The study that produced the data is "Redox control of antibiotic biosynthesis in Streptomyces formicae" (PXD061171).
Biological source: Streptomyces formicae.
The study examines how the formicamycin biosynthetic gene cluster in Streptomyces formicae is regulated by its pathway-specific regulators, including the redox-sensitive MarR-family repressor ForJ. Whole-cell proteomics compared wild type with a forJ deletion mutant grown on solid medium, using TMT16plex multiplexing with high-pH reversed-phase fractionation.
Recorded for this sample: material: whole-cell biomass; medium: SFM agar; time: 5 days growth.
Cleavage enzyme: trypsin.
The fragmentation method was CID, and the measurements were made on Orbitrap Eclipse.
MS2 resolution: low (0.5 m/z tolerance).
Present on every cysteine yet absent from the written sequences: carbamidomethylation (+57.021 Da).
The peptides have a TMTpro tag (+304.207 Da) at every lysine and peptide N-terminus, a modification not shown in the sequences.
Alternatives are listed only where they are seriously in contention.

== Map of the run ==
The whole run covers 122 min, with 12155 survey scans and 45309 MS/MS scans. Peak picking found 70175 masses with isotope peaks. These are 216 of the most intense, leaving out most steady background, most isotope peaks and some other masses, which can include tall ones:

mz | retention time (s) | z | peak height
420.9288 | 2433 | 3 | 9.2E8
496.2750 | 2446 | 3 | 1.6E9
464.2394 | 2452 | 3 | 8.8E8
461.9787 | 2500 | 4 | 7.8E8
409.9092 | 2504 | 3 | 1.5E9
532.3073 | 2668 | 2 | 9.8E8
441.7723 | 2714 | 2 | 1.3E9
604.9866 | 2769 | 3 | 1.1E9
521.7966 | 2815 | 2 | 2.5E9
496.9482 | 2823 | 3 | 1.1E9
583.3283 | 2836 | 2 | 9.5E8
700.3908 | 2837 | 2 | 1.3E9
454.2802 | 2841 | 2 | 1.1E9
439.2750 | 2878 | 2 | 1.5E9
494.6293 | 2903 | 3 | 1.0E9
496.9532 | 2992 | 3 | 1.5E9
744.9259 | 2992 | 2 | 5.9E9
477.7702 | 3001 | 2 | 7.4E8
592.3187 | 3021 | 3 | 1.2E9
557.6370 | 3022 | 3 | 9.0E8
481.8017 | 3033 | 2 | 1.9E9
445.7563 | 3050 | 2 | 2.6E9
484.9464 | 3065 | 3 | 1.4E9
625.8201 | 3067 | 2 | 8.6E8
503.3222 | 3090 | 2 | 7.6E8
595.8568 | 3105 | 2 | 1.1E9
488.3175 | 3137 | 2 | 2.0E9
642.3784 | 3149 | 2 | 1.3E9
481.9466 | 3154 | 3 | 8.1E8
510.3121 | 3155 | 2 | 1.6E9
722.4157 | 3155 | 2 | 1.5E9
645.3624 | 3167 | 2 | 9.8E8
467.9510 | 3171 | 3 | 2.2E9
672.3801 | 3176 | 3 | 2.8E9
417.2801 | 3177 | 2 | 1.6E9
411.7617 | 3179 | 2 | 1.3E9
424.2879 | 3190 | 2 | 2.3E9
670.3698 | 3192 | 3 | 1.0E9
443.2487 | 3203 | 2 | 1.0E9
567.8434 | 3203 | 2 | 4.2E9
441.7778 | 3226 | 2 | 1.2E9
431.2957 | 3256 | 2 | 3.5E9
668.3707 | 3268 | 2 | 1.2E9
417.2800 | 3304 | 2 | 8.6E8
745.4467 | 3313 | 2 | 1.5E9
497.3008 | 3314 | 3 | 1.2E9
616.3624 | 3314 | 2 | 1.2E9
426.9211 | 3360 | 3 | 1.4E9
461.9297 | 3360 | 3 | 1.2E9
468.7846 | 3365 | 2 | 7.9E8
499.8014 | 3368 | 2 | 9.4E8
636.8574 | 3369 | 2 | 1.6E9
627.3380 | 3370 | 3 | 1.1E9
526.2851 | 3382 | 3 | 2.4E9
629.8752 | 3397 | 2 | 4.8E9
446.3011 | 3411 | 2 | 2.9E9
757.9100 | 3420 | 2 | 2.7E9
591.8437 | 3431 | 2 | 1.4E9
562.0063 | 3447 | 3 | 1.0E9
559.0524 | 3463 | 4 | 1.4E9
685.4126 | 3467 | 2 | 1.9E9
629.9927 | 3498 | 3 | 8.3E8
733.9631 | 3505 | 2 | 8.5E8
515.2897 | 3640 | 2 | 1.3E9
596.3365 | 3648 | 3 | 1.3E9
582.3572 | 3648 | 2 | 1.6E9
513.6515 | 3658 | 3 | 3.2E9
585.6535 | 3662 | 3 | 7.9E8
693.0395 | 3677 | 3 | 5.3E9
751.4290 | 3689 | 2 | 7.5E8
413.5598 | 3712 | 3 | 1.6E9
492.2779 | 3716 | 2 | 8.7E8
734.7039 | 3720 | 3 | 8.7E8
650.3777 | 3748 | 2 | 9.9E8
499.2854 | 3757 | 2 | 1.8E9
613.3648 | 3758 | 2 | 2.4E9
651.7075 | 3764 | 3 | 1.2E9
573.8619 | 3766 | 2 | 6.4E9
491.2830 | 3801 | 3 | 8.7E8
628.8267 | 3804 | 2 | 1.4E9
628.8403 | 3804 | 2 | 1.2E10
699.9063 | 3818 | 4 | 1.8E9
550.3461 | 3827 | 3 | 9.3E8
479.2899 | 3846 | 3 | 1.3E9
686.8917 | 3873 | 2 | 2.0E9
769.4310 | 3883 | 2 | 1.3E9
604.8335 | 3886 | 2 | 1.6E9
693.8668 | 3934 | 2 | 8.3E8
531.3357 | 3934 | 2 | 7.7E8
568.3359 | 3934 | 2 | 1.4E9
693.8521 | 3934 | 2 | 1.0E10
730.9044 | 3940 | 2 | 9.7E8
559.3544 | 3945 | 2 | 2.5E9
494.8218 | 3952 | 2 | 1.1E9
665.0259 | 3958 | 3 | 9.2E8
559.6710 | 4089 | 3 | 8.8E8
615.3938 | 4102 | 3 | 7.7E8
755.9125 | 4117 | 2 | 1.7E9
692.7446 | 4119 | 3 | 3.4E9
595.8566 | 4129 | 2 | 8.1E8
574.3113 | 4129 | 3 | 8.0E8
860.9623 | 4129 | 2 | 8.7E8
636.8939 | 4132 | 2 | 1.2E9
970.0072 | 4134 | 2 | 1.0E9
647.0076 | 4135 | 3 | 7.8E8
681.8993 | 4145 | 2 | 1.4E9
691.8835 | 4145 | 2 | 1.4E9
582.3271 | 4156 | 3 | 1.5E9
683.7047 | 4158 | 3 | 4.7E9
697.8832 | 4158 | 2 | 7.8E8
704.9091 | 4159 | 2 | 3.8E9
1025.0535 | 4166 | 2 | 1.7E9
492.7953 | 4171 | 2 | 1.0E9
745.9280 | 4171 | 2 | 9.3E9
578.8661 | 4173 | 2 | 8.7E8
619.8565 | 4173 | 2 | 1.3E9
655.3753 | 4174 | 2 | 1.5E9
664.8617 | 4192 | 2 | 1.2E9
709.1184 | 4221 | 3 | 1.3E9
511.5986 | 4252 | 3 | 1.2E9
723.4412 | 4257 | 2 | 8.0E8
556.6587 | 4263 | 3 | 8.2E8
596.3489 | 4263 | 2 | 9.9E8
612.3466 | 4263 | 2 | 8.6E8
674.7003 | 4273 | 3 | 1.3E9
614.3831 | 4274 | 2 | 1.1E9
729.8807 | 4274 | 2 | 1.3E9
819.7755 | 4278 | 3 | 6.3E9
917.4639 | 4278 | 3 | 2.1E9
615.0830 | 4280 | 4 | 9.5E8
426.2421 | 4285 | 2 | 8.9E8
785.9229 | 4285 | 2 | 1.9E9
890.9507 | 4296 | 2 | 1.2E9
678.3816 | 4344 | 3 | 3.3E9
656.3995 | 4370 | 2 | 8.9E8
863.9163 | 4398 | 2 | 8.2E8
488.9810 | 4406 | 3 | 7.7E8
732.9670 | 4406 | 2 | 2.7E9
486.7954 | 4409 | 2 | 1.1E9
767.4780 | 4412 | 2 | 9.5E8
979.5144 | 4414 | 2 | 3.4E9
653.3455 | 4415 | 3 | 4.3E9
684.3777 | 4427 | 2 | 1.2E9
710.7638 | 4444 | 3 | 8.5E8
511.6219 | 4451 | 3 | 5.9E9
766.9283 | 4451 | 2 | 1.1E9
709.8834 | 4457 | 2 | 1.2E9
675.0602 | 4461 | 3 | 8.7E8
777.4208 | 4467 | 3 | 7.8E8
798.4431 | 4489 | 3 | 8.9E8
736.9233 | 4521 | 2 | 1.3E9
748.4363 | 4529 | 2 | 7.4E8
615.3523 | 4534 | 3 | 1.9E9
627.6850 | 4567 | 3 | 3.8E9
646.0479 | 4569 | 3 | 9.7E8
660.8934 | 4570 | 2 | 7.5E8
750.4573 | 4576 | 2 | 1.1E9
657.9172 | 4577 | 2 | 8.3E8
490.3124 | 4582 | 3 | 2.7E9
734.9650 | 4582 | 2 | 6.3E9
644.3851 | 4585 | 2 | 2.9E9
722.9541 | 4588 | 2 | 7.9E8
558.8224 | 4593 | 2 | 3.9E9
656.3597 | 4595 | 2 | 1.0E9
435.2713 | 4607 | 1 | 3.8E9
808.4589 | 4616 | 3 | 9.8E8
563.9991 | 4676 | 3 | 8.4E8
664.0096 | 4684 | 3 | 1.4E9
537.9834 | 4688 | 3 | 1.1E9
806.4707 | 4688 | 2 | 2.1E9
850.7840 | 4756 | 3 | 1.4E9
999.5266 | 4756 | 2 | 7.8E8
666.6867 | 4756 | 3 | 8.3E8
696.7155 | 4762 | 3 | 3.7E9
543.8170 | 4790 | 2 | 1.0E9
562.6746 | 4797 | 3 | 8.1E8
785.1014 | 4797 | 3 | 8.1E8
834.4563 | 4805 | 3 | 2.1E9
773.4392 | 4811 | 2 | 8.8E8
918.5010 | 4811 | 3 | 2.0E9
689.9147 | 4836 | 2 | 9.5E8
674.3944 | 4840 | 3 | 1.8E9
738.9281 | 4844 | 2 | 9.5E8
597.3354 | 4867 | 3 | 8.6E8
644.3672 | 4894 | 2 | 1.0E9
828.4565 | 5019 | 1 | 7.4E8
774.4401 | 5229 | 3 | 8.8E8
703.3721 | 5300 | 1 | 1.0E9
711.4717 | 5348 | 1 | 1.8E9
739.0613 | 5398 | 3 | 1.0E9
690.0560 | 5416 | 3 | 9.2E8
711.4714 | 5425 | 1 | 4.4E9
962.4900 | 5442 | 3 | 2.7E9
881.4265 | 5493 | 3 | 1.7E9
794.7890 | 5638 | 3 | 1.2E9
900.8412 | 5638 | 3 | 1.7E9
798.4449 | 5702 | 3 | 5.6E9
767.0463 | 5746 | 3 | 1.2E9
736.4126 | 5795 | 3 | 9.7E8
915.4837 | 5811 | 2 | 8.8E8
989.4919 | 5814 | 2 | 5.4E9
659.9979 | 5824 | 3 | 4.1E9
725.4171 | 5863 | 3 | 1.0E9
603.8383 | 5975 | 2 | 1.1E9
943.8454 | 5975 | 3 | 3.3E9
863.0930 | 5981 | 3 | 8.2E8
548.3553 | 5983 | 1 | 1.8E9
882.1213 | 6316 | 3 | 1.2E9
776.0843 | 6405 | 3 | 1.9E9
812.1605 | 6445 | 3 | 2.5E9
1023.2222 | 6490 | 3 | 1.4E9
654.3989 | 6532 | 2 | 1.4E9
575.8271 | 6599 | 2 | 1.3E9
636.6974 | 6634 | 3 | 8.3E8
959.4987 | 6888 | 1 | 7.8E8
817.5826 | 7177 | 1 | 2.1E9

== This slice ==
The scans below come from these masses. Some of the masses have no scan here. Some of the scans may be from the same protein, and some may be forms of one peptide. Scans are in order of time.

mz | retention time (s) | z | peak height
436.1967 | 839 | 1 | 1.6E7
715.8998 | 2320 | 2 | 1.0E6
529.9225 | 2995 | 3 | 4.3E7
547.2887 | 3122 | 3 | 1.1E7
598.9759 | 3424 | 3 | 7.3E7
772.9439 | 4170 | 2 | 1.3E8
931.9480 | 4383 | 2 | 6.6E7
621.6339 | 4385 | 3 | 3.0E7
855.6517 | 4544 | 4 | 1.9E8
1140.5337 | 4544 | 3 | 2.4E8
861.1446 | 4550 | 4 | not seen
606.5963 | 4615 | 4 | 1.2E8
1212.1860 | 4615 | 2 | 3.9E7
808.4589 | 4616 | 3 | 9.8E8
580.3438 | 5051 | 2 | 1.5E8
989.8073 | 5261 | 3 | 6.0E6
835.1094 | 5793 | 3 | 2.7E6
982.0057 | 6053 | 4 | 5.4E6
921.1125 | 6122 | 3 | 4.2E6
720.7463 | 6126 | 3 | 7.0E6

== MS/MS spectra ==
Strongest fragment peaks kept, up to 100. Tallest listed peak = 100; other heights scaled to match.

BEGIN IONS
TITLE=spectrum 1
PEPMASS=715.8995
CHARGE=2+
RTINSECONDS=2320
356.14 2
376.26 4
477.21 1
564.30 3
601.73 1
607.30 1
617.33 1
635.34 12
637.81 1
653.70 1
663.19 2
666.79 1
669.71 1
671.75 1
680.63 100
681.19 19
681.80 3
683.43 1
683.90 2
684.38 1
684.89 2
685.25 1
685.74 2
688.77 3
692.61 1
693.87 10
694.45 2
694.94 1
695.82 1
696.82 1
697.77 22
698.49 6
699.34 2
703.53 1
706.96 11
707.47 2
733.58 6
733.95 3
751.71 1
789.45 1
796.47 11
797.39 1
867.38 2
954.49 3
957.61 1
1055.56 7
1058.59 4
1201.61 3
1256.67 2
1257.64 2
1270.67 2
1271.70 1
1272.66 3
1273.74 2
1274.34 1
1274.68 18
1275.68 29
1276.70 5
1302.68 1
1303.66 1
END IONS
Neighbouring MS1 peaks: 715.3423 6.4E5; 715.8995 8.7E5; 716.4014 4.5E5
Peak assignments: b1 = 376.26 | b3 = 564.30 | b4 = 635.34 | prec-H2O++ = 706.96 | y8 = 796.47 | y8 isotope = 797.39 | y9 = 867.38 | y10 = 954.49 | y11 = 1055.56 | b9 = 1058.59
Ranking:
  ATSAPGPATPTR (confident, 99%)

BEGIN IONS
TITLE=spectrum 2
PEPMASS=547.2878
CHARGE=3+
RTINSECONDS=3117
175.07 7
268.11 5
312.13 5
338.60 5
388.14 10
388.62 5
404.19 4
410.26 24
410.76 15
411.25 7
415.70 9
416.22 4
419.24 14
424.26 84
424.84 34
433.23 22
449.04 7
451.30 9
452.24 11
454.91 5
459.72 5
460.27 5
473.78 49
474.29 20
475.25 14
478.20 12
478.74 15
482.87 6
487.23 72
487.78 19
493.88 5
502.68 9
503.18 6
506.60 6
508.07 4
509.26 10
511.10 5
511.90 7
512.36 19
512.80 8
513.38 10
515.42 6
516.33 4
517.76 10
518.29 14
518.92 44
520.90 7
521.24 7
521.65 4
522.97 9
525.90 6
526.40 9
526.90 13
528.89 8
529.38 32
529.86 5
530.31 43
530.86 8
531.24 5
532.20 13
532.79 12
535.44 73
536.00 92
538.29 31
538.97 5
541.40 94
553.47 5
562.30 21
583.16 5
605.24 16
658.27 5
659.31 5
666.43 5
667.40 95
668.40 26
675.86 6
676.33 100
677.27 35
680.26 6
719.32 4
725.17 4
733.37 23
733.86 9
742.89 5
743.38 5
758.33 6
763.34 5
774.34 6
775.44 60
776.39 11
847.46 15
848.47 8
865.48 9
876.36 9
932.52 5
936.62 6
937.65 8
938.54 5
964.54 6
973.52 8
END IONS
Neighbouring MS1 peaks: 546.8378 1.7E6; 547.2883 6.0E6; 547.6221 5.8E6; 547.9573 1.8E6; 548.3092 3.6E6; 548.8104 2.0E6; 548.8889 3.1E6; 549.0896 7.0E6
Peak assignments: y1 = 175.07 | y2 = 312.13 | y6++ = 388.14 | a1 or b5-H2O++ = 424.26 | b5++ = 433.23 | b1 = 452.24 | b6-H2O++ = 473.78 | y8++ = 487.23 | b7-H2O++ = 530.86 | b2-H2O or y9-H2O++ = 535.44 | prec-H2O+++ = 541.40 | b2 = 553.47 | y4 = 562.30 | b3 = 667.40 | b3 isotope = 668.40 | y5 = 676.33 | y5 isotope = 677.27 | b10++ = 733.37 | y6 = 775.44 | y6 isotope = 776.39 | b5-H2O = 847.46 | b5-H2O isotope = 848.47 | b5 = 865.48 | y7 = 876.36 | b6 = 964.54 | y8 = 973.52
Ranking:
  FTNPTVNSYHR (confident, 99%)

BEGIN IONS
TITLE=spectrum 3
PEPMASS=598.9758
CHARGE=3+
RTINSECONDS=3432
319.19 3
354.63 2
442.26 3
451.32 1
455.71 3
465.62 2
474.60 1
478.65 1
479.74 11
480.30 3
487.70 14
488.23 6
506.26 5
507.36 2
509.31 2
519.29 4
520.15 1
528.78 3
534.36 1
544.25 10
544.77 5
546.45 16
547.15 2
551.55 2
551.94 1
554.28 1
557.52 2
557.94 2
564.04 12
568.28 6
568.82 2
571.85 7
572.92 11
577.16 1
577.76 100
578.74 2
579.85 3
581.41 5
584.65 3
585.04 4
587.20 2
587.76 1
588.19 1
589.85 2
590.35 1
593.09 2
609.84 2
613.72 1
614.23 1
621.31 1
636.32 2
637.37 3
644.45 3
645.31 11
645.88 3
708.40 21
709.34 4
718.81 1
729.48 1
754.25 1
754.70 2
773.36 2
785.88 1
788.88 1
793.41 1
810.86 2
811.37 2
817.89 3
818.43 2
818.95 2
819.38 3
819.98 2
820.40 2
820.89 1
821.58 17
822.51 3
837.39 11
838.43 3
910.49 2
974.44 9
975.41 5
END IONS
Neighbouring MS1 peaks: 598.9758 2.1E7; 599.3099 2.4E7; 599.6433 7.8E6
Peak assignments: b6++ = 479.74 | y8++ = 487.70 | y4 = 506.26 | y4 isotope = 507.36 | y9++ or b7++ = 544.25 | y10++ = 579.85 | b3 = 637.37 | b9++ = 645.31 | b4 or y6 = 708.40 | y7-H2O = 819.38 | b5 = 821.58 | b5 isotope = 822.51 | y7 = 837.39 | y7 isotope = 838.43 | y8 = 974.44 | y8 isotope = 975.41
Ranking:
  GFQAIHESDM(+15.99)ALR (confident, 99%)

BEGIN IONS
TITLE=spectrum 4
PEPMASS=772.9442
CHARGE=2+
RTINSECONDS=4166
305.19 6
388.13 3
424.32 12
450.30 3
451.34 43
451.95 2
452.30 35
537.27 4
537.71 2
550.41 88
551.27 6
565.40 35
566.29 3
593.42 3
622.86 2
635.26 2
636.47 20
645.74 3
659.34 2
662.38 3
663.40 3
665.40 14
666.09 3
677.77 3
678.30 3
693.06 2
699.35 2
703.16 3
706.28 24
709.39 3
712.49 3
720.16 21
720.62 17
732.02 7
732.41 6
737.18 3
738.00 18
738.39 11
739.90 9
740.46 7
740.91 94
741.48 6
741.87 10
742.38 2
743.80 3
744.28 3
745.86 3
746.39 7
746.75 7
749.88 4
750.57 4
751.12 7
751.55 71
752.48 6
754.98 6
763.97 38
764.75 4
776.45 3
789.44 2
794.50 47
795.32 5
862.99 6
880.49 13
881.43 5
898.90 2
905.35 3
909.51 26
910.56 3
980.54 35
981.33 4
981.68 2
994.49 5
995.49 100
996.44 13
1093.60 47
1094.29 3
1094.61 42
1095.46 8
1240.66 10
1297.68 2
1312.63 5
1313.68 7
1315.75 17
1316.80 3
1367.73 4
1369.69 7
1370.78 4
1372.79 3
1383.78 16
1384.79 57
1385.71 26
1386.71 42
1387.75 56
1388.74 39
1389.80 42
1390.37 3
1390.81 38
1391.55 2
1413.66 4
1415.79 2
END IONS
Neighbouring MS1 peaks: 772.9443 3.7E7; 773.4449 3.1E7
Peak assignments: a1 = 424.32 | y1 = 451.34 | y2 = 550.41 | y2 isotope = 551.27 | b2 = 565.40 | b2 isotope = 566.29 | b3 = 636.47 | y3 = 665.40 | b4 = 751.55 | b4 isotope = 752.48 | prec-H2O++ = 763.97 | y4-H2O = 776.45 | y4 = 794.50 | y4 isotope = 795.32 | b5 = 880.49 | b5 isotope = 881.43 | y5 = 909.51 | y5 isotope = 910.56 | y6 = 980.54 | b6 = 995.49 | b6 isotope = 996.44 | y7 = 1093.60
Ranking:
  FIADEDVK (confident, 99%)

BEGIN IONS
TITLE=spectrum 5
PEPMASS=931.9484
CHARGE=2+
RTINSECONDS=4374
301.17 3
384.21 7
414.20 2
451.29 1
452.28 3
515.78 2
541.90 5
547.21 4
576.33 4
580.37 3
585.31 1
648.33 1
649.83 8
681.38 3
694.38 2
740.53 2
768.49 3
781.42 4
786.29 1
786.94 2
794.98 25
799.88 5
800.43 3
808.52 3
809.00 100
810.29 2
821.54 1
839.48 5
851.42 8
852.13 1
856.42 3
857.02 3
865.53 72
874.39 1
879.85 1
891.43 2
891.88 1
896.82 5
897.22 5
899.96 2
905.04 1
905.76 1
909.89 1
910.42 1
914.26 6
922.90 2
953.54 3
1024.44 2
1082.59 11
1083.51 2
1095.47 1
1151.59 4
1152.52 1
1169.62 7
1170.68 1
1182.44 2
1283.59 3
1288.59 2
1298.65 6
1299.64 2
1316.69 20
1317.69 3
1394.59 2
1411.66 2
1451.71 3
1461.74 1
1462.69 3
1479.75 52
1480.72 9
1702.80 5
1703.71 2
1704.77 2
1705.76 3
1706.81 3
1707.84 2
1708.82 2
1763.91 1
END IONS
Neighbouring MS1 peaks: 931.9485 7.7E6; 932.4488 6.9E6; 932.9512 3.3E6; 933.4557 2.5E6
Peak assignments: y3 = 384.21 | b1 = 452.28 | y4 = 547.21 | b2 = 580.37 | b3 = 681.38 | y5 = 694.38 | b4 = 768.49 | y6 = 781.42 | b11++ = 809.00 | b5 = 839.48 | b12++ = 865.53 | prec-H2O++ = 922.90 | b6 = 953.54 | b7 = 1082.59 | b7 isotope = 1083.51 | b8-H2O = 1151.59 | b8 = 1169.62 | b8 isotope = 1170.68 | y10 = 1182.44 | y11 = 1283.59 | b9-H2O = 1298.65 | b9 = 1316.69 | b9 isotope = 1317.69 | y12 = 1411.66 | a10 = 1451.71 | b10-H2O = 1461.74 | b10-NH3 = 1462.69 | b10 = 1479.75 | b10 isotope = 1480.72
Ranking:
  FQTSANESFYHID (confident, 99%)

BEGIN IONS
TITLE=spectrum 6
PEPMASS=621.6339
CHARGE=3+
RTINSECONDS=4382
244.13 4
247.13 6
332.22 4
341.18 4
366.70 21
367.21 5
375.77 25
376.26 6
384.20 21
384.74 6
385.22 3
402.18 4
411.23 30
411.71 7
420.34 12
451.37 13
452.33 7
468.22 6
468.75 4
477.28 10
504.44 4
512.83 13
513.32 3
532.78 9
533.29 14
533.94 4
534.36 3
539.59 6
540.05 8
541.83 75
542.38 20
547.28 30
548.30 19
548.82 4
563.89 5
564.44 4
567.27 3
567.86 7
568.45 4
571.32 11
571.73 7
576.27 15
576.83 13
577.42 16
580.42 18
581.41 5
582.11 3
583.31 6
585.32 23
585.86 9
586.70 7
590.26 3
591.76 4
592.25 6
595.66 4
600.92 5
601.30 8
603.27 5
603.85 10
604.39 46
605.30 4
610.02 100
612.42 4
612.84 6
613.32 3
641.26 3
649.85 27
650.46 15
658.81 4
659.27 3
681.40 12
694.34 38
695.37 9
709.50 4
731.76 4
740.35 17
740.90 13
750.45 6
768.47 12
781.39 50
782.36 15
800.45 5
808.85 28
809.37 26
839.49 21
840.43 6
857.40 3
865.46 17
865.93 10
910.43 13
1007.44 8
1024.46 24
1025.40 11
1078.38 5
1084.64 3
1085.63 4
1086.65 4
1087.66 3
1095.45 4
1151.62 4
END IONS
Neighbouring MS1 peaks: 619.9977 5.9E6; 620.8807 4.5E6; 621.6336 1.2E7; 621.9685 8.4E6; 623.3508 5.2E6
Same neutral mass as scan 5, in a different charge state and at about the same time. The peaks in common include scan 5's b4, b5, b11++, b12++, y3, y4, y5 and y6.
Peak assignments: y2 = 247.13 | y3 = 384.20 | b6++ = 477.28 | y8++ = 512.83 | b7-H2O++ = 532.78 | b7++ = 541.83 | y4 = 547.28 | b8-H2O++ = 576.27 | b2 = 580.42 | b2 isotope = 581.41 | b8++ = 585.32 | y10++ = 591.76 | b9-H2O++ = 649.85 | b9++ = 658.81 | b3 = 681.40 | y5 = 694.34 | y5 isotope = 695.37 | b10++ = 740.35 | b4-H2O = 750.45 | b4 = 768.47 | y6 = 781.39 | y6 isotope = 782.36 | b11++ = 808.85 | b5 = 839.49 | b5 isotope = 840.43 | b12++ = 865.46 | y7 = 910.43 | y8-NH3 = 1007.44 | y8 = 1024.46 | y8 isotope = 1025.40 | y9 = 1095.45 | b8-H2O = 1151.62
Ranking:
  FQTSANESFYHID (confident, 99%)

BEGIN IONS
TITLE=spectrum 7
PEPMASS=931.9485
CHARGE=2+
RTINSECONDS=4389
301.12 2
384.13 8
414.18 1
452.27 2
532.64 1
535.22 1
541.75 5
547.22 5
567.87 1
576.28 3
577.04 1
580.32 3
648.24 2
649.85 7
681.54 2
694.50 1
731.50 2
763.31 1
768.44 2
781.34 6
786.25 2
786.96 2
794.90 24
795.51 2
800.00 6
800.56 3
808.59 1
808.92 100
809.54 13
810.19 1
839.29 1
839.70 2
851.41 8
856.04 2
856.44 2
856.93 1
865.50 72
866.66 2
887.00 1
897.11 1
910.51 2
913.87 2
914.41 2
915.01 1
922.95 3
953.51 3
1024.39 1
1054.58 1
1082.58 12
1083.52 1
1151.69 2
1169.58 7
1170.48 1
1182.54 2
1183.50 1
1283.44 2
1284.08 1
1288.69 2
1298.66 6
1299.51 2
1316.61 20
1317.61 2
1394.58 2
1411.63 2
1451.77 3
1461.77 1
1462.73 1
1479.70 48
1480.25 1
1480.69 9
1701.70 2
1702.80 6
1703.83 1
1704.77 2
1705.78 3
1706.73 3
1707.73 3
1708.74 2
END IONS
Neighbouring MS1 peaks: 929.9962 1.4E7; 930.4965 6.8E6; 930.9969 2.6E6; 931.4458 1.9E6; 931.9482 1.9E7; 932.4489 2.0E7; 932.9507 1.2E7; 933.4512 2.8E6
The same precursor as scan 5 and at about the same time. Shared peaks include that scan's b10, b11++, b12++, y3, y4, y6, y11 and y12.
Peak assignments: y3 = 384.13 | y4 = 547.22 | b2 = 580.32 | b3 = 681.54 | y6 = 781.34 | b11++ = 808.92 | b12++ = 865.50 | prec-H2O++ = 922.95 | b6 = 953.51 | b7 = 1082.58 | b7 isotope = 1083.52 | b8-H2O = 1151.69 | b8 = 1169.58 | b8 isotope = 1170.48 | y11 = 1283.44 | b9-H2O = 1298.66 | b9-H2O isotope = 1299.51 | b9 = 1316.61 | b9 isotope = 1317.61 | y12 = 1411.63 | a10 = 1451.77 | b10 = 1479.70
Ranking:
  FQTSANESFYHID (confident, 99%)

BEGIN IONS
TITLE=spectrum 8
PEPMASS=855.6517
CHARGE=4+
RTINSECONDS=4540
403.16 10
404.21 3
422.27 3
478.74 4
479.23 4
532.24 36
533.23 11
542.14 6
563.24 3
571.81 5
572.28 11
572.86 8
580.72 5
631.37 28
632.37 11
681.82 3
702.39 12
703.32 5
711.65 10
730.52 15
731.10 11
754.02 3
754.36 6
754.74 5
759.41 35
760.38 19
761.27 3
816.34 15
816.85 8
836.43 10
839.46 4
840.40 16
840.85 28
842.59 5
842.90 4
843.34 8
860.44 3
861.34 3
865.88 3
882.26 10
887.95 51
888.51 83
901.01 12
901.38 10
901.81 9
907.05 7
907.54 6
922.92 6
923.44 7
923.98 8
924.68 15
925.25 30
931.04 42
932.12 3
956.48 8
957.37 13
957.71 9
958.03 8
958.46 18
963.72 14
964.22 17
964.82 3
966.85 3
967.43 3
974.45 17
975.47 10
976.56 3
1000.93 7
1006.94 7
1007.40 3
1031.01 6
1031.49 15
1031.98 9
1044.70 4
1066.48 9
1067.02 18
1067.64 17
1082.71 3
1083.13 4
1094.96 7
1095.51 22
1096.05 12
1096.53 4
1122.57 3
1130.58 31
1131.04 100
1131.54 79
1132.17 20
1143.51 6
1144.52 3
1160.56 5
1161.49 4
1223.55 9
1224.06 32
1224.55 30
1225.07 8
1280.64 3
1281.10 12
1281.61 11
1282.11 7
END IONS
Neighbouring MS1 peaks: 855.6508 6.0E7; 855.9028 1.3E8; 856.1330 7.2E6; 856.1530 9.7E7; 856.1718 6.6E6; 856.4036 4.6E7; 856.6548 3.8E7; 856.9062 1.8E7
Peak assignments: y3 = 403.16 | y3 isotope = 404.21 | y4 = 532.24 | y4 isotope = 533.23 | y5 = 631.37 | y5 isotope = 632.37 | y6 = 702.39 | y6 isotope = 703.32 | y7 = 759.41 | y7 isotope = 760.38 | b5 = 839.46 | y8 = 860.44 | y9-H2O = 956.48 | y9-NH3 or b14-H2O++ = 957.37 | y9 = 974.45 | y9 isotope = 975.47 | b15++ = 1031.01 | b16++ = 1066.48 | b18++ = 1130.58 | b19++ = 1224.06 | b20++ = 1280.64
Ranking:
  FQTSANESFYHIDSEAGAWNTGAVENNR (confident, 99%)

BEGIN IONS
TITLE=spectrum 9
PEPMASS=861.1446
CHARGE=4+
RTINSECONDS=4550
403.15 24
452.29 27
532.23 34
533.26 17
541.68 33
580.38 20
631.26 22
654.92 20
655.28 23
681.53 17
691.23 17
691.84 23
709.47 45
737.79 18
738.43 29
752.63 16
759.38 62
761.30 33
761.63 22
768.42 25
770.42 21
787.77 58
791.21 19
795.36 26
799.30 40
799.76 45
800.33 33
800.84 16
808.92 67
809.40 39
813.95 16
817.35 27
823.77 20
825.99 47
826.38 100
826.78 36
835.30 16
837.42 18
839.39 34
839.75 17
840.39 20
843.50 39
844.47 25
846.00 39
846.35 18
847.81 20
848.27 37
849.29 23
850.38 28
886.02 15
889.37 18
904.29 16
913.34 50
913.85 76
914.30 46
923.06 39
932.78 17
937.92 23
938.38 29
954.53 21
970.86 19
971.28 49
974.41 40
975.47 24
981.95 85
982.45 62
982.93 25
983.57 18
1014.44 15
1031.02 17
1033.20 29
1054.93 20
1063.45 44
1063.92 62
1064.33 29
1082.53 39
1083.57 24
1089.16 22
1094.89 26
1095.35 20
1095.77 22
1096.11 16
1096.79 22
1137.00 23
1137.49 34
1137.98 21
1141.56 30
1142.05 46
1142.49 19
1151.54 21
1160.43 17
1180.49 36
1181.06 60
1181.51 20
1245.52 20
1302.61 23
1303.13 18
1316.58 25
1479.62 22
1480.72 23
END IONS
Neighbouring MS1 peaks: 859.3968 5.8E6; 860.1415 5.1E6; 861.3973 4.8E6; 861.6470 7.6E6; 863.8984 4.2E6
Peak assignments: -
Ranking: no confident match

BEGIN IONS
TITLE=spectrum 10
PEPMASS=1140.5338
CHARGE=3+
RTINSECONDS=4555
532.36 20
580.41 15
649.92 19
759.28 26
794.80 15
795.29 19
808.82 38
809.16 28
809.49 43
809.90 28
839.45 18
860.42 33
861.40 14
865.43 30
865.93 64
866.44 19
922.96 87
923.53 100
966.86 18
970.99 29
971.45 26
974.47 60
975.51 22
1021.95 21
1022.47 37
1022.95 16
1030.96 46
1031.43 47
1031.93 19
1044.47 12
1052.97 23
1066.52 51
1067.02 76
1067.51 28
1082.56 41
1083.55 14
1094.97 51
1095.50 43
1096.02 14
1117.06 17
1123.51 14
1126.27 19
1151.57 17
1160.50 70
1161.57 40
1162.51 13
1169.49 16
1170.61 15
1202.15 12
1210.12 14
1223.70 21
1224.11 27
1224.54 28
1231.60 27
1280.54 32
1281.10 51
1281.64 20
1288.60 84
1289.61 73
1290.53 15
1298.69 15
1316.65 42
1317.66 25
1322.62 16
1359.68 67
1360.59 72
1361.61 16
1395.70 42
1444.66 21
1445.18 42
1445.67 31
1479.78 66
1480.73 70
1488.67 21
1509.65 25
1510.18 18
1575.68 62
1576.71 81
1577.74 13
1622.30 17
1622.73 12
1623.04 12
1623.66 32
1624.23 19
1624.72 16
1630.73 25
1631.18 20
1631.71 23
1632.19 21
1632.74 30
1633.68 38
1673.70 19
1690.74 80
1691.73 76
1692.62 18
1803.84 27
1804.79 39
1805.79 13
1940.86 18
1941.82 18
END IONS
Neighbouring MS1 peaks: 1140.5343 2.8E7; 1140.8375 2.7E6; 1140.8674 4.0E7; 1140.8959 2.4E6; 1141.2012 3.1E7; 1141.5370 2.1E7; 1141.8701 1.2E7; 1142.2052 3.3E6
The same neutral mass as scan 8, in a different charge state and at about the same time. The peaks in common include scan 8's b15++, b16++, b19++, b20++, y4, y7, y8 and y9.
Peak assignments: y4 = 532.36 | b2 = 580.41 | y7 = 759.28 | b11++ = 808.82 | b5 = 839.45 | y8 = 860.42 | y8 isotope = 861.40 | b12++ = 865.93 | b13++ = 922.96 | y18++ = 970.99 | y9 = 974.47 | y9 isotope = 975.51 | b15-H2O++ = 1021.95 | b15++ = 1031.43 | y19++ = 1052.97 | b16++ = 1066.52 | b7 = 1082.56 | b7 isotope = 1083.55 | b17++ = 1094.97 | y20++ = 1126.27 | b8-H2O = 1151.57 | y10 = 1160.50 | y10 isotope = 1161.57 | b8 or y21++ = 1169.49 | b19++ = 1223.70 | y11 = 1231.60 | b20++ = 1280.54 | y12 = 1288.60 | y12 isotope = 1289.61 | b9-H2O = 1298.69 | b9 = 1316.65 | b9 isotope = 1317.66 | y13 = 1359.68 | y13 isotope = 1360.59 | b24++ = 1444.66 | b10 = 1479.78 | b10 isotope = 1480.73 | y14 = 1488.67 | y15 = 1575.68 | b27++ = 1623.66 | y16-NH3 = 1673.70 | y16 = 1690.74 | y16 isotope = 1691.73 | y17 = 1803.84 | y18 = 1940.86 | y18 isotope = 1941.82
Ranking:
  FQTSANESFYHIDSEAGAWNTGAVENNR (confident, 99%)

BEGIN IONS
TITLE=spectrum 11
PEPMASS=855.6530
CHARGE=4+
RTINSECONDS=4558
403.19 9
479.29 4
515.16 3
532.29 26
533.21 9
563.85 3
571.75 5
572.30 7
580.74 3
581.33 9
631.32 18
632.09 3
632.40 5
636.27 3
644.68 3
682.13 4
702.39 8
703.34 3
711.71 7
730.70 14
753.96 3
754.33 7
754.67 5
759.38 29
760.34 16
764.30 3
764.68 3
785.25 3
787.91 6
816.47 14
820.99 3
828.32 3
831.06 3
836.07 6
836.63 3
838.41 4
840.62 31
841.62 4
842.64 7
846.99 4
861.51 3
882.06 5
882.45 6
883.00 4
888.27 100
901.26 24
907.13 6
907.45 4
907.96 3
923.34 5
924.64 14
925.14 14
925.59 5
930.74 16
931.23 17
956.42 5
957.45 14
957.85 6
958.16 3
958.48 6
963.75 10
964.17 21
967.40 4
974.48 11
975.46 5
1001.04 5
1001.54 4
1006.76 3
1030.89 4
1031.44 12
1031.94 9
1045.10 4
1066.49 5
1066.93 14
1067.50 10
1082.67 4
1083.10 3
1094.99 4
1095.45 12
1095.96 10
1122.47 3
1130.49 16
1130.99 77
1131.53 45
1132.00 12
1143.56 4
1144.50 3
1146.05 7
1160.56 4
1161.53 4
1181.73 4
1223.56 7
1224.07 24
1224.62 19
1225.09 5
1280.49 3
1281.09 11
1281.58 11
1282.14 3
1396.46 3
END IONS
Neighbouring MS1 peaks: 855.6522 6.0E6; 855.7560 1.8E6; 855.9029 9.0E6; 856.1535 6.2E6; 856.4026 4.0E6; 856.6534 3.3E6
Same neutral mass as scan 10, at another charge and at about the same time. Shared peaks include scan 10's b15++, b16++, b17++, b19++, y4, y7, y9 and y10.
Peak assignments: y3 = 403.19 | y4 = 532.29 | y4 isotope = 533.21 | y5 = 631.32 | y6 = 702.39 | y6 isotope = 703.34 | y7 = 759.38 | y7 isotope = 760.34 | y9-H2O = 956.42 | y9-NH3 or b14-H2O++ = 957.45 | y9 = 974.48 | y9 isotope = 975.46 | b15++ = 1031.44 | b16++ = 1066.93 | b7 = 1082.67 | b17++ = 1095.45 | b18++ = 1130.99 | y10 = 1160.56 | y10 isotope = 1161.53 | b19++ = 1224.07
Ranking:
  FQTSANESFYHIDSEAGAWNTGAVENNR (confident, 99%)

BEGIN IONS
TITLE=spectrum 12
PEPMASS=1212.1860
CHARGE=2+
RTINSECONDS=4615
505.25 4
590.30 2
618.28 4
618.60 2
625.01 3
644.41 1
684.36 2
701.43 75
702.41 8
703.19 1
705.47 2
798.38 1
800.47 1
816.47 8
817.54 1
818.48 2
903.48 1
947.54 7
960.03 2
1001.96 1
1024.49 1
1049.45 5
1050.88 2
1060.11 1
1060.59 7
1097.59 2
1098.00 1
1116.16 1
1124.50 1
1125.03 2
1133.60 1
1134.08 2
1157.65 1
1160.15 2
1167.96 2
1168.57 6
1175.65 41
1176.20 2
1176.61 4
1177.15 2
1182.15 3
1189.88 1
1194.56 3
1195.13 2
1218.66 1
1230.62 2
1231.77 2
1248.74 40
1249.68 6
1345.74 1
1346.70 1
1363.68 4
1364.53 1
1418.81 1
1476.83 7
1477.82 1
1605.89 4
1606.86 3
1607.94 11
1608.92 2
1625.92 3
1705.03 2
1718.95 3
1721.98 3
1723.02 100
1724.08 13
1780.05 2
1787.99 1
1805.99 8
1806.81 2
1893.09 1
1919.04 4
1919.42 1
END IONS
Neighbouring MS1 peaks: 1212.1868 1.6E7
Peak assignments: b2 = 505.25 | b3 = 618.28 | y8++ = 625.01 | y5 = 644.41 | y6 = 701.43 | y6 isotope = 702.41 | b4 = 705.47 | y7 = 816.47 | y7 isotope = 817.54 | b5 = 818.48 | b6 = 947.54 | b7 = 1060.59 | b8 = 1175.65 | y8 = 1248.74 | y8 isotope = 1249.68 | y9 = 1363.68 | y9 isotope = 1364.53 | y10 = 1476.83 | y10 isotope = 1477.82 | y11 = 1605.89 | y11 isotope = 1606.86 | b9 = 1607.94 | b9 isotope = 1608.92 | b10-H2O = 1705.03 | y12 = 1718.95 | b10 = 1723.02 | b10 isotope = 1724.08 | b11 = 1780.05 | y13 = 1805.99 | y13 isotope = 1806.81 | b12 = 1893.09 | y14 = 1919.04
Ranking:
  AEISLELDKN(+0.98)GLQVER (fairly confident, 95%)

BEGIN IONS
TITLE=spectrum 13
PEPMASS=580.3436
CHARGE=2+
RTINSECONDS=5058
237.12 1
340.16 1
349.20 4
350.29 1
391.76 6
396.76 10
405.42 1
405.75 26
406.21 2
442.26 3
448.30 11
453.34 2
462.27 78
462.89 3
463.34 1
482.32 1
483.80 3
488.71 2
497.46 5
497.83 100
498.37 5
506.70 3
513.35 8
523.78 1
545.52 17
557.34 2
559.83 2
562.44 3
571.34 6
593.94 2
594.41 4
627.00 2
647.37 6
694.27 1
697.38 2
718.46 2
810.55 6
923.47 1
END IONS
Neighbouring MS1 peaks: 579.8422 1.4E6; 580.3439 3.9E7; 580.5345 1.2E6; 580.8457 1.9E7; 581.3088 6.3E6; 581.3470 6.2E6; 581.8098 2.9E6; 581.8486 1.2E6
Peak assignments: y2 = 237.12 | b4++ = 349.20 | b5-H2O++ = 396.76 | b5++ = 405.75 | b1 = 442.26 | b6++ = 462.27 | b7++ = 497.83 | b2 = 513.35 | prec-H2O++ = 571.34 | y6 = 647.37 | b4 = 697.38 | y7 = 718.46 | b5 = 810.55
Ranking:
  HAPSLLAF (confident, 99%)

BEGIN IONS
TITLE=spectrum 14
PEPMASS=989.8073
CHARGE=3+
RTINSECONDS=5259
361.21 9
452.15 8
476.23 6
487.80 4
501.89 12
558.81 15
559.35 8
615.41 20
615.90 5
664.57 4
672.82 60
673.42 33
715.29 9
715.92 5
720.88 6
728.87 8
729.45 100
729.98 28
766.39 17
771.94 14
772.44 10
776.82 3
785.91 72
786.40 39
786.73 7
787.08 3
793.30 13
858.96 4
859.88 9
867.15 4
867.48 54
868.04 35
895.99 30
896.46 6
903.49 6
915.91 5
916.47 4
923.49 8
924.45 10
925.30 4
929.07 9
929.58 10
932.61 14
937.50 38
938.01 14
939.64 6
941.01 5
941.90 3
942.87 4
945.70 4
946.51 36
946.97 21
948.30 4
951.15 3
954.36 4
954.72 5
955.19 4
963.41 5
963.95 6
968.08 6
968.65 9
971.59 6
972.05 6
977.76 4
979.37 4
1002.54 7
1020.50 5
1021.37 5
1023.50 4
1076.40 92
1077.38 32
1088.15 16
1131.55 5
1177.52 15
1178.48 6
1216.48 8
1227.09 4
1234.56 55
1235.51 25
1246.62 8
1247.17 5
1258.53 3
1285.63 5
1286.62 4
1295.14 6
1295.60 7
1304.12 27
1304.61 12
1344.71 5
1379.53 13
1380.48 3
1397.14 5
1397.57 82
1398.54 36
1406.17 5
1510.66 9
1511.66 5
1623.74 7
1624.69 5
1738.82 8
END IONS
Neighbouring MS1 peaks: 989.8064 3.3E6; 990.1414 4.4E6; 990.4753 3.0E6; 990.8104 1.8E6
Peak assignments: y2 = 361.21 | b6++ = 452.15 | y3 = 476.23 | b7++ = 501.89 | b8++ = 558.81 | b9++ = 615.41 | b10++ = 672.82 | b11++ = 729.45 | b5 = 766.39 | b12++ = 785.91 | y6 = 793.30 | b13++ = 867.48 | b14++ = 895.99 | b6 = 903.49 | b15-H2O++ = 937.50 | b15++ = 946.51 | y8 = 979.37 | b7 = 1002.54 | b17++ = 1023.50 | y9 = 1076.40 | y9 isotope = 1077.38 | b18++ = 1088.15 | b19++ = 1131.55 | y10 = 1177.52 | y10 isotope = 1178.48 | y11-H2O = 1216.48 | y11 = 1234.56 | y11 isotope = 1235.51 | b21++ = 1246.62 | b22-H2O++ = 1295.14 | b22++ = 1304.12 | b10 = 1344.71 | y12-H2O = 1379.53 | y12-H2O isotope = 1380.48 | b23++ = 1397.14 | y12 = 1397.57 | y12 isotope = 1398.54 | y13 = 1510.66 | y13 isotope = 1511.66 | y14 = 1623.74 | y14 isotope = 1624.69 | y15 = 1738.82
Ranking:
  AAGFDHVNLDLIYGTPGESDDDWR (confident, 99%)

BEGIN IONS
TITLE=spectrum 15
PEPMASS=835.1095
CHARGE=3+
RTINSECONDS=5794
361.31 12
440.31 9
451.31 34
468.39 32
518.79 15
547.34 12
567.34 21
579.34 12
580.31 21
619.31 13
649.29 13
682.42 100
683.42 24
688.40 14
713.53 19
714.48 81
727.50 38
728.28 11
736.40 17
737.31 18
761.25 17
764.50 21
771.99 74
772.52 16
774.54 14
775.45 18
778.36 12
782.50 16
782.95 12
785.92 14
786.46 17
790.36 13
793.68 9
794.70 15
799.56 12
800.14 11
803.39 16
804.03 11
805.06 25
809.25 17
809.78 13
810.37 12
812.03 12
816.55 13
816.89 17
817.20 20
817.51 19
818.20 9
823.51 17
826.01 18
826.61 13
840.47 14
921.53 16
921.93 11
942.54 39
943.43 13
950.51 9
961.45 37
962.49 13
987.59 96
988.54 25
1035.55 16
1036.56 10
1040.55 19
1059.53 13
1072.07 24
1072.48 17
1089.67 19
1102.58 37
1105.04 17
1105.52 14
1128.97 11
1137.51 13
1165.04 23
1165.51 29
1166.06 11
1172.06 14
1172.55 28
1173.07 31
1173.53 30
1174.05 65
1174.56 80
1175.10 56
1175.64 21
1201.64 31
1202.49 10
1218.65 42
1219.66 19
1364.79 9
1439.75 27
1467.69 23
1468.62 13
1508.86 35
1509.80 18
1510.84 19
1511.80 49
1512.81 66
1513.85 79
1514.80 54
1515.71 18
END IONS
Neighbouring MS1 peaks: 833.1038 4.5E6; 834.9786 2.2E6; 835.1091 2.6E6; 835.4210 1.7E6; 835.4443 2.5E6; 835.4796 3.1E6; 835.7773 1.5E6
Peak assignments: y3 = 361.31 | b4++ = 518.79 | b2 = 547.34 | b5++ = 567.34 | b7++ = 714.48 | b8++ = 771.99 | y7 = 775.45 | b10++ = 921.53 | y13++ or b11++ = 950.51 | y8 = 961.45 | y8 isotope = 962.49 | y15++ = 1035.55 | b13++ = 1072.07 | b15++ = 1165.04 | y12 = 1467.69 | y12 isotope = 1468.62
Ranking:
  ELGKPFFDWLGEDADR (fairly confident, 90%)

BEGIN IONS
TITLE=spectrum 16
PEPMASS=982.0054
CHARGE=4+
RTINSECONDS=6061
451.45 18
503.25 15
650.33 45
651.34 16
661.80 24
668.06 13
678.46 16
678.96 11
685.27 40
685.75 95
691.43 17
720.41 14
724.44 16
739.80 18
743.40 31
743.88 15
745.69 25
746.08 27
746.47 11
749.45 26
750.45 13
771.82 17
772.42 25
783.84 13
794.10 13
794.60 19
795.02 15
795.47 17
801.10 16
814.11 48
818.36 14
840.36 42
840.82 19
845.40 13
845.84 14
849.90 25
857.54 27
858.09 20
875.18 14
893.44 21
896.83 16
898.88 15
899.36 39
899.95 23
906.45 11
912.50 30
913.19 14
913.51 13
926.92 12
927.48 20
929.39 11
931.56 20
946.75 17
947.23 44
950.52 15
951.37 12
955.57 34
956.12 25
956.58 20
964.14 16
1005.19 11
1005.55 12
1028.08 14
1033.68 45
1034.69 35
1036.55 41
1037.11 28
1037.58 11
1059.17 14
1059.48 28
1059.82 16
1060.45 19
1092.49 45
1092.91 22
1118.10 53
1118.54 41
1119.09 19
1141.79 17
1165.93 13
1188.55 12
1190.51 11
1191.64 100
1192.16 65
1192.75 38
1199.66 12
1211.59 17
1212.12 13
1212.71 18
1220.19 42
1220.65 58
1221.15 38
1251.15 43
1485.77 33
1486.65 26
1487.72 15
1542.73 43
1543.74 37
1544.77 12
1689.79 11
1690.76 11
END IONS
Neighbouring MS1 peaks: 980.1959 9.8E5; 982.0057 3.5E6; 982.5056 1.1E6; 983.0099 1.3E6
Peak assignments: y4 = 503.25 | y5 = 650.33 | y5 isotope = 651.34 | b7++ = 678.46 | y12++ = 743.40 | y6 = 749.45 | y6 isotope = 750.45 | b10++ = 801.10 | b11++ = 857.54 | y7 = 912.50 | y15++ = 926.92 | b13++ = 950.52 | b15++ = 1036.55 | y8 = 1059.48 | b16++ = 1118.10 | y9 = 1188.55 | b18++ = 1220.65 | y12 = 1485.77 | y12 isotope = 1486.65 | y13 = 1542.73 | y13 isotope = 1543.74 | y14 = 1689.79 | y14 isotope = 1690.76
Ranking:
  KAEAYLASTGIADTAYFGPEAEFYVFDNVR with an M+1 precursor (confident, 99%)

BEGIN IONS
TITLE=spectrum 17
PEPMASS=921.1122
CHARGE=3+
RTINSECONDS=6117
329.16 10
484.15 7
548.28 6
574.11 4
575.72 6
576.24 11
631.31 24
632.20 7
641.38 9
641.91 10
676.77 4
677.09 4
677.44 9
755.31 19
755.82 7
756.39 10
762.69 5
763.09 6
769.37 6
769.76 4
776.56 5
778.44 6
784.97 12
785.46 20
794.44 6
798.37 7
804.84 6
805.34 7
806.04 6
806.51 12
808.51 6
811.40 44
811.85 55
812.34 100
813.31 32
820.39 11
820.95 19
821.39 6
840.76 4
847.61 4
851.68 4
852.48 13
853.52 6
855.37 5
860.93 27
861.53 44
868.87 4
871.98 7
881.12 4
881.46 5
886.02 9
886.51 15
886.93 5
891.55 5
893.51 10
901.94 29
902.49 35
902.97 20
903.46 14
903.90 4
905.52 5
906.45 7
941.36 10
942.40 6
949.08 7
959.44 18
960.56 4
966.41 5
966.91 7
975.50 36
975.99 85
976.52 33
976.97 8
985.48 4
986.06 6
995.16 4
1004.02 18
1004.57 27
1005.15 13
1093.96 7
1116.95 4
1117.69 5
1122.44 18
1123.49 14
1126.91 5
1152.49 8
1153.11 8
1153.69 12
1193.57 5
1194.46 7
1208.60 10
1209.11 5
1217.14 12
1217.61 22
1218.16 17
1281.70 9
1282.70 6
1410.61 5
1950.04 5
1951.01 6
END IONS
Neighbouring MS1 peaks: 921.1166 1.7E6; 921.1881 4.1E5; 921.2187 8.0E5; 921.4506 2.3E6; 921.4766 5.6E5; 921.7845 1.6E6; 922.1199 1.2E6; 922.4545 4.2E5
Peak assignments: y2 = 329.16 | a3 = 548.28 | b3 = 576.24 | b10++ = 641.38 | b11++ = 676.77 | y6 = 755.31 | b13++ = 784.97 | b14-H2O++ = 811.40 | y7 = 812.34 | y7 isotope = 813.31 | b14++ = 820.39 | b5 = 852.48 | b5 isotope = 853.52 | b15++ = 901.94 | b6-H2O = 905.52 | y8-H2O = 941.36 | y8-H2O isotope = 942.40 | y8 = 959.44 | y8 isotope = 960.56 | b16++ = 975.99 | b17-H2O++ = 995.16 | b17++ = 1004.02 | b19++ = 1116.95 | y9 = 1122.44 | y9 isotope = 1123.49 | b20++ = 1152.49 | y10 = 1193.57 | b21++ = 1217.14 | b10 = 1281.70 | b10 isotope = 1282.70 | b16 = 1950.04 | b16 isotope = 1951.01
Ranking:
  AEAYLASTGIADTAYFGPEAEFY (fairly confident, 90%)

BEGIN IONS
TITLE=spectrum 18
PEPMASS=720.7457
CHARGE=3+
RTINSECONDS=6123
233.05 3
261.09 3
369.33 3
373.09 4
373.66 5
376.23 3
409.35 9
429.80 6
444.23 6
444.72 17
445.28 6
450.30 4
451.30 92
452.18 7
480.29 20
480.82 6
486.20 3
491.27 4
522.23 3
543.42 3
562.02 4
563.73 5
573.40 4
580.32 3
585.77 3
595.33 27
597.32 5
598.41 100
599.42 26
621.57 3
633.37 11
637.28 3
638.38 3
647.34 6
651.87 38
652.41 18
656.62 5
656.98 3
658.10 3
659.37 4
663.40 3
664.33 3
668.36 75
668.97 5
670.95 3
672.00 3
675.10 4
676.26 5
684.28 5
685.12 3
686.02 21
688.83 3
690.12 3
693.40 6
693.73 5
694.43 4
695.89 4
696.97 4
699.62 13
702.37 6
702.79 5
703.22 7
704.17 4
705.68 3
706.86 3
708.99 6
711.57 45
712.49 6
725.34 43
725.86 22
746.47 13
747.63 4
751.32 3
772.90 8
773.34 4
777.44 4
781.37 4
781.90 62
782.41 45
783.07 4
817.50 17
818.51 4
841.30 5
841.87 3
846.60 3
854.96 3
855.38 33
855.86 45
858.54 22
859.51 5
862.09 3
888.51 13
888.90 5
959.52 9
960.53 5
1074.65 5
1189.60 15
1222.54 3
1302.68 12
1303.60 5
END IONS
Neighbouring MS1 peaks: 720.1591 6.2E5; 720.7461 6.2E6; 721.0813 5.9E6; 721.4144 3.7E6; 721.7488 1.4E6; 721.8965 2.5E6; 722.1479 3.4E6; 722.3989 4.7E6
Peak assignments: b5++ = 409.35 | b6++ = 444.72 | y1 = 451.30 | y1 isotope = 452.18 | b7++ = 480.29 | y2-H2O = 580.32 | b9++ = 595.33 | y2 = 598.41 | y2 isotope = 599.42 | b3 = 633.37 | b10++ = 651.87 | y3-H2O = 693.40 | y3 = 711.57 | y3 isotope = 712.49 | b11++ = 725.34 | b4 = 746.47 | b4 isotope = 747.63 | b12-H2O++ = 772.90 | b12++ = 781.90 | b5 = 817.50 | b5 isotope = 818.51 | b13++ = 855.86 | y4 = 858.54 | y4 isotope = 859.51 | b6 = 888.51 | b7 = 959.52 | b7 isotope = 960.53 | b8 = 1074.65 | b9 = 1189.60 | b10 = 1302.68 | b10 isotope = 1303.60
Ranking:
  NTLLAAADDLM(+15.99)LFK (confident, 99%)

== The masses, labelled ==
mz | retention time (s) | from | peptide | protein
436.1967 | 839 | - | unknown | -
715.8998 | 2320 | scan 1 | ATSAPGPATPTR | O-methyltransferase (A0A291QLA8)
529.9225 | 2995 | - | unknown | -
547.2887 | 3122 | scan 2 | FTNPTVNSYHR | Glutamine synthetase (A0A291Q6Z0)
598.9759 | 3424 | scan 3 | GFQAIHESDM(+15.99)ALR | Glutamine synthetase (A0A291Q6Z0)
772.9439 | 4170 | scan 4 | FIADEDVK | Glutamine synthetase (A0A291Q6Z0)
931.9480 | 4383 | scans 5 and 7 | FQTSANESFYHID | Glutamine synthetase (A0A291Q6Z0)
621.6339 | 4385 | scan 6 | FQTSANESFYHID | Glutamine synthetase (A0A291Q6Z0)
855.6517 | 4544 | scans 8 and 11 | FQTSANESFYHIDSEAGAWNTGAVENNR | Glutamine synthetase (A0A291Q6Z0)
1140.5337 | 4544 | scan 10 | FQTSANESFYHIDSEAGAWNTGAVENNR | Glutamine synthetase (A0A291Q6Z0)
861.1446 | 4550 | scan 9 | unknown | -
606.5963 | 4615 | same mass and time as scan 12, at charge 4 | AEISLELDKN(+0.98)GLQVER | Glutamine synthetase (A0A291Q6Z0)
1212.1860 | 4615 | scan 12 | AEISLELDKN(+0.98)GLQVER | Glutamine synthetase (A0A291Q6Z0)
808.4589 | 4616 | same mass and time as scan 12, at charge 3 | AEISLELDKN(+0.98)GLQVER | Glutamine synthetase (A0A291Q6Z0)
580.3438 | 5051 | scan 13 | HAPSLLAF | Glutamine synthetase (A0A291Q6Z0)
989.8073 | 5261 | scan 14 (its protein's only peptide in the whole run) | AAGFDHVNLDLIYGTPGESDDDWR | Heme chaperone HemW (A0ABY3WX10) (rests on one peptide)
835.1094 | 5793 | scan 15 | ELGKPFFDWLGEDADR | O-methyltransferase (A0A291QLA8)
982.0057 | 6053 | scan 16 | KAEAYLASTGIADTAYFGPEAEFYVFDNVR with an M+1 precursor | Glutamine synthetase (A0A291Q6Z0)
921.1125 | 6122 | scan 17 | AEAYLASTGIADTAYFGPEAEFY | Glutamine synthetase (A0A291Q6Z0)
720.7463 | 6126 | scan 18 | NTLLAAADDLM(+15.99)LFK | Glutamine synthetase (A0A291Q6Z0)

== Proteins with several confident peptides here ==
- Scans 1 and 15: 2 peptides of O-methyltransferase (KY5_7330, A0A291QLA8). These scans cover residues 3-14 and 137-152 of its 348 residues.
- Scans 2, 3, 4, 5, 6, 7, 8, 10, 11, 12, 13, 16, 17 and 18: 10 peptides of Glutamine synthetase (KY5_2186, A0A291Q6Z0). These scans cover residues 12-19, 57-69, 111-168, 192-207, 225-238 and 304-321 of its 470 residues.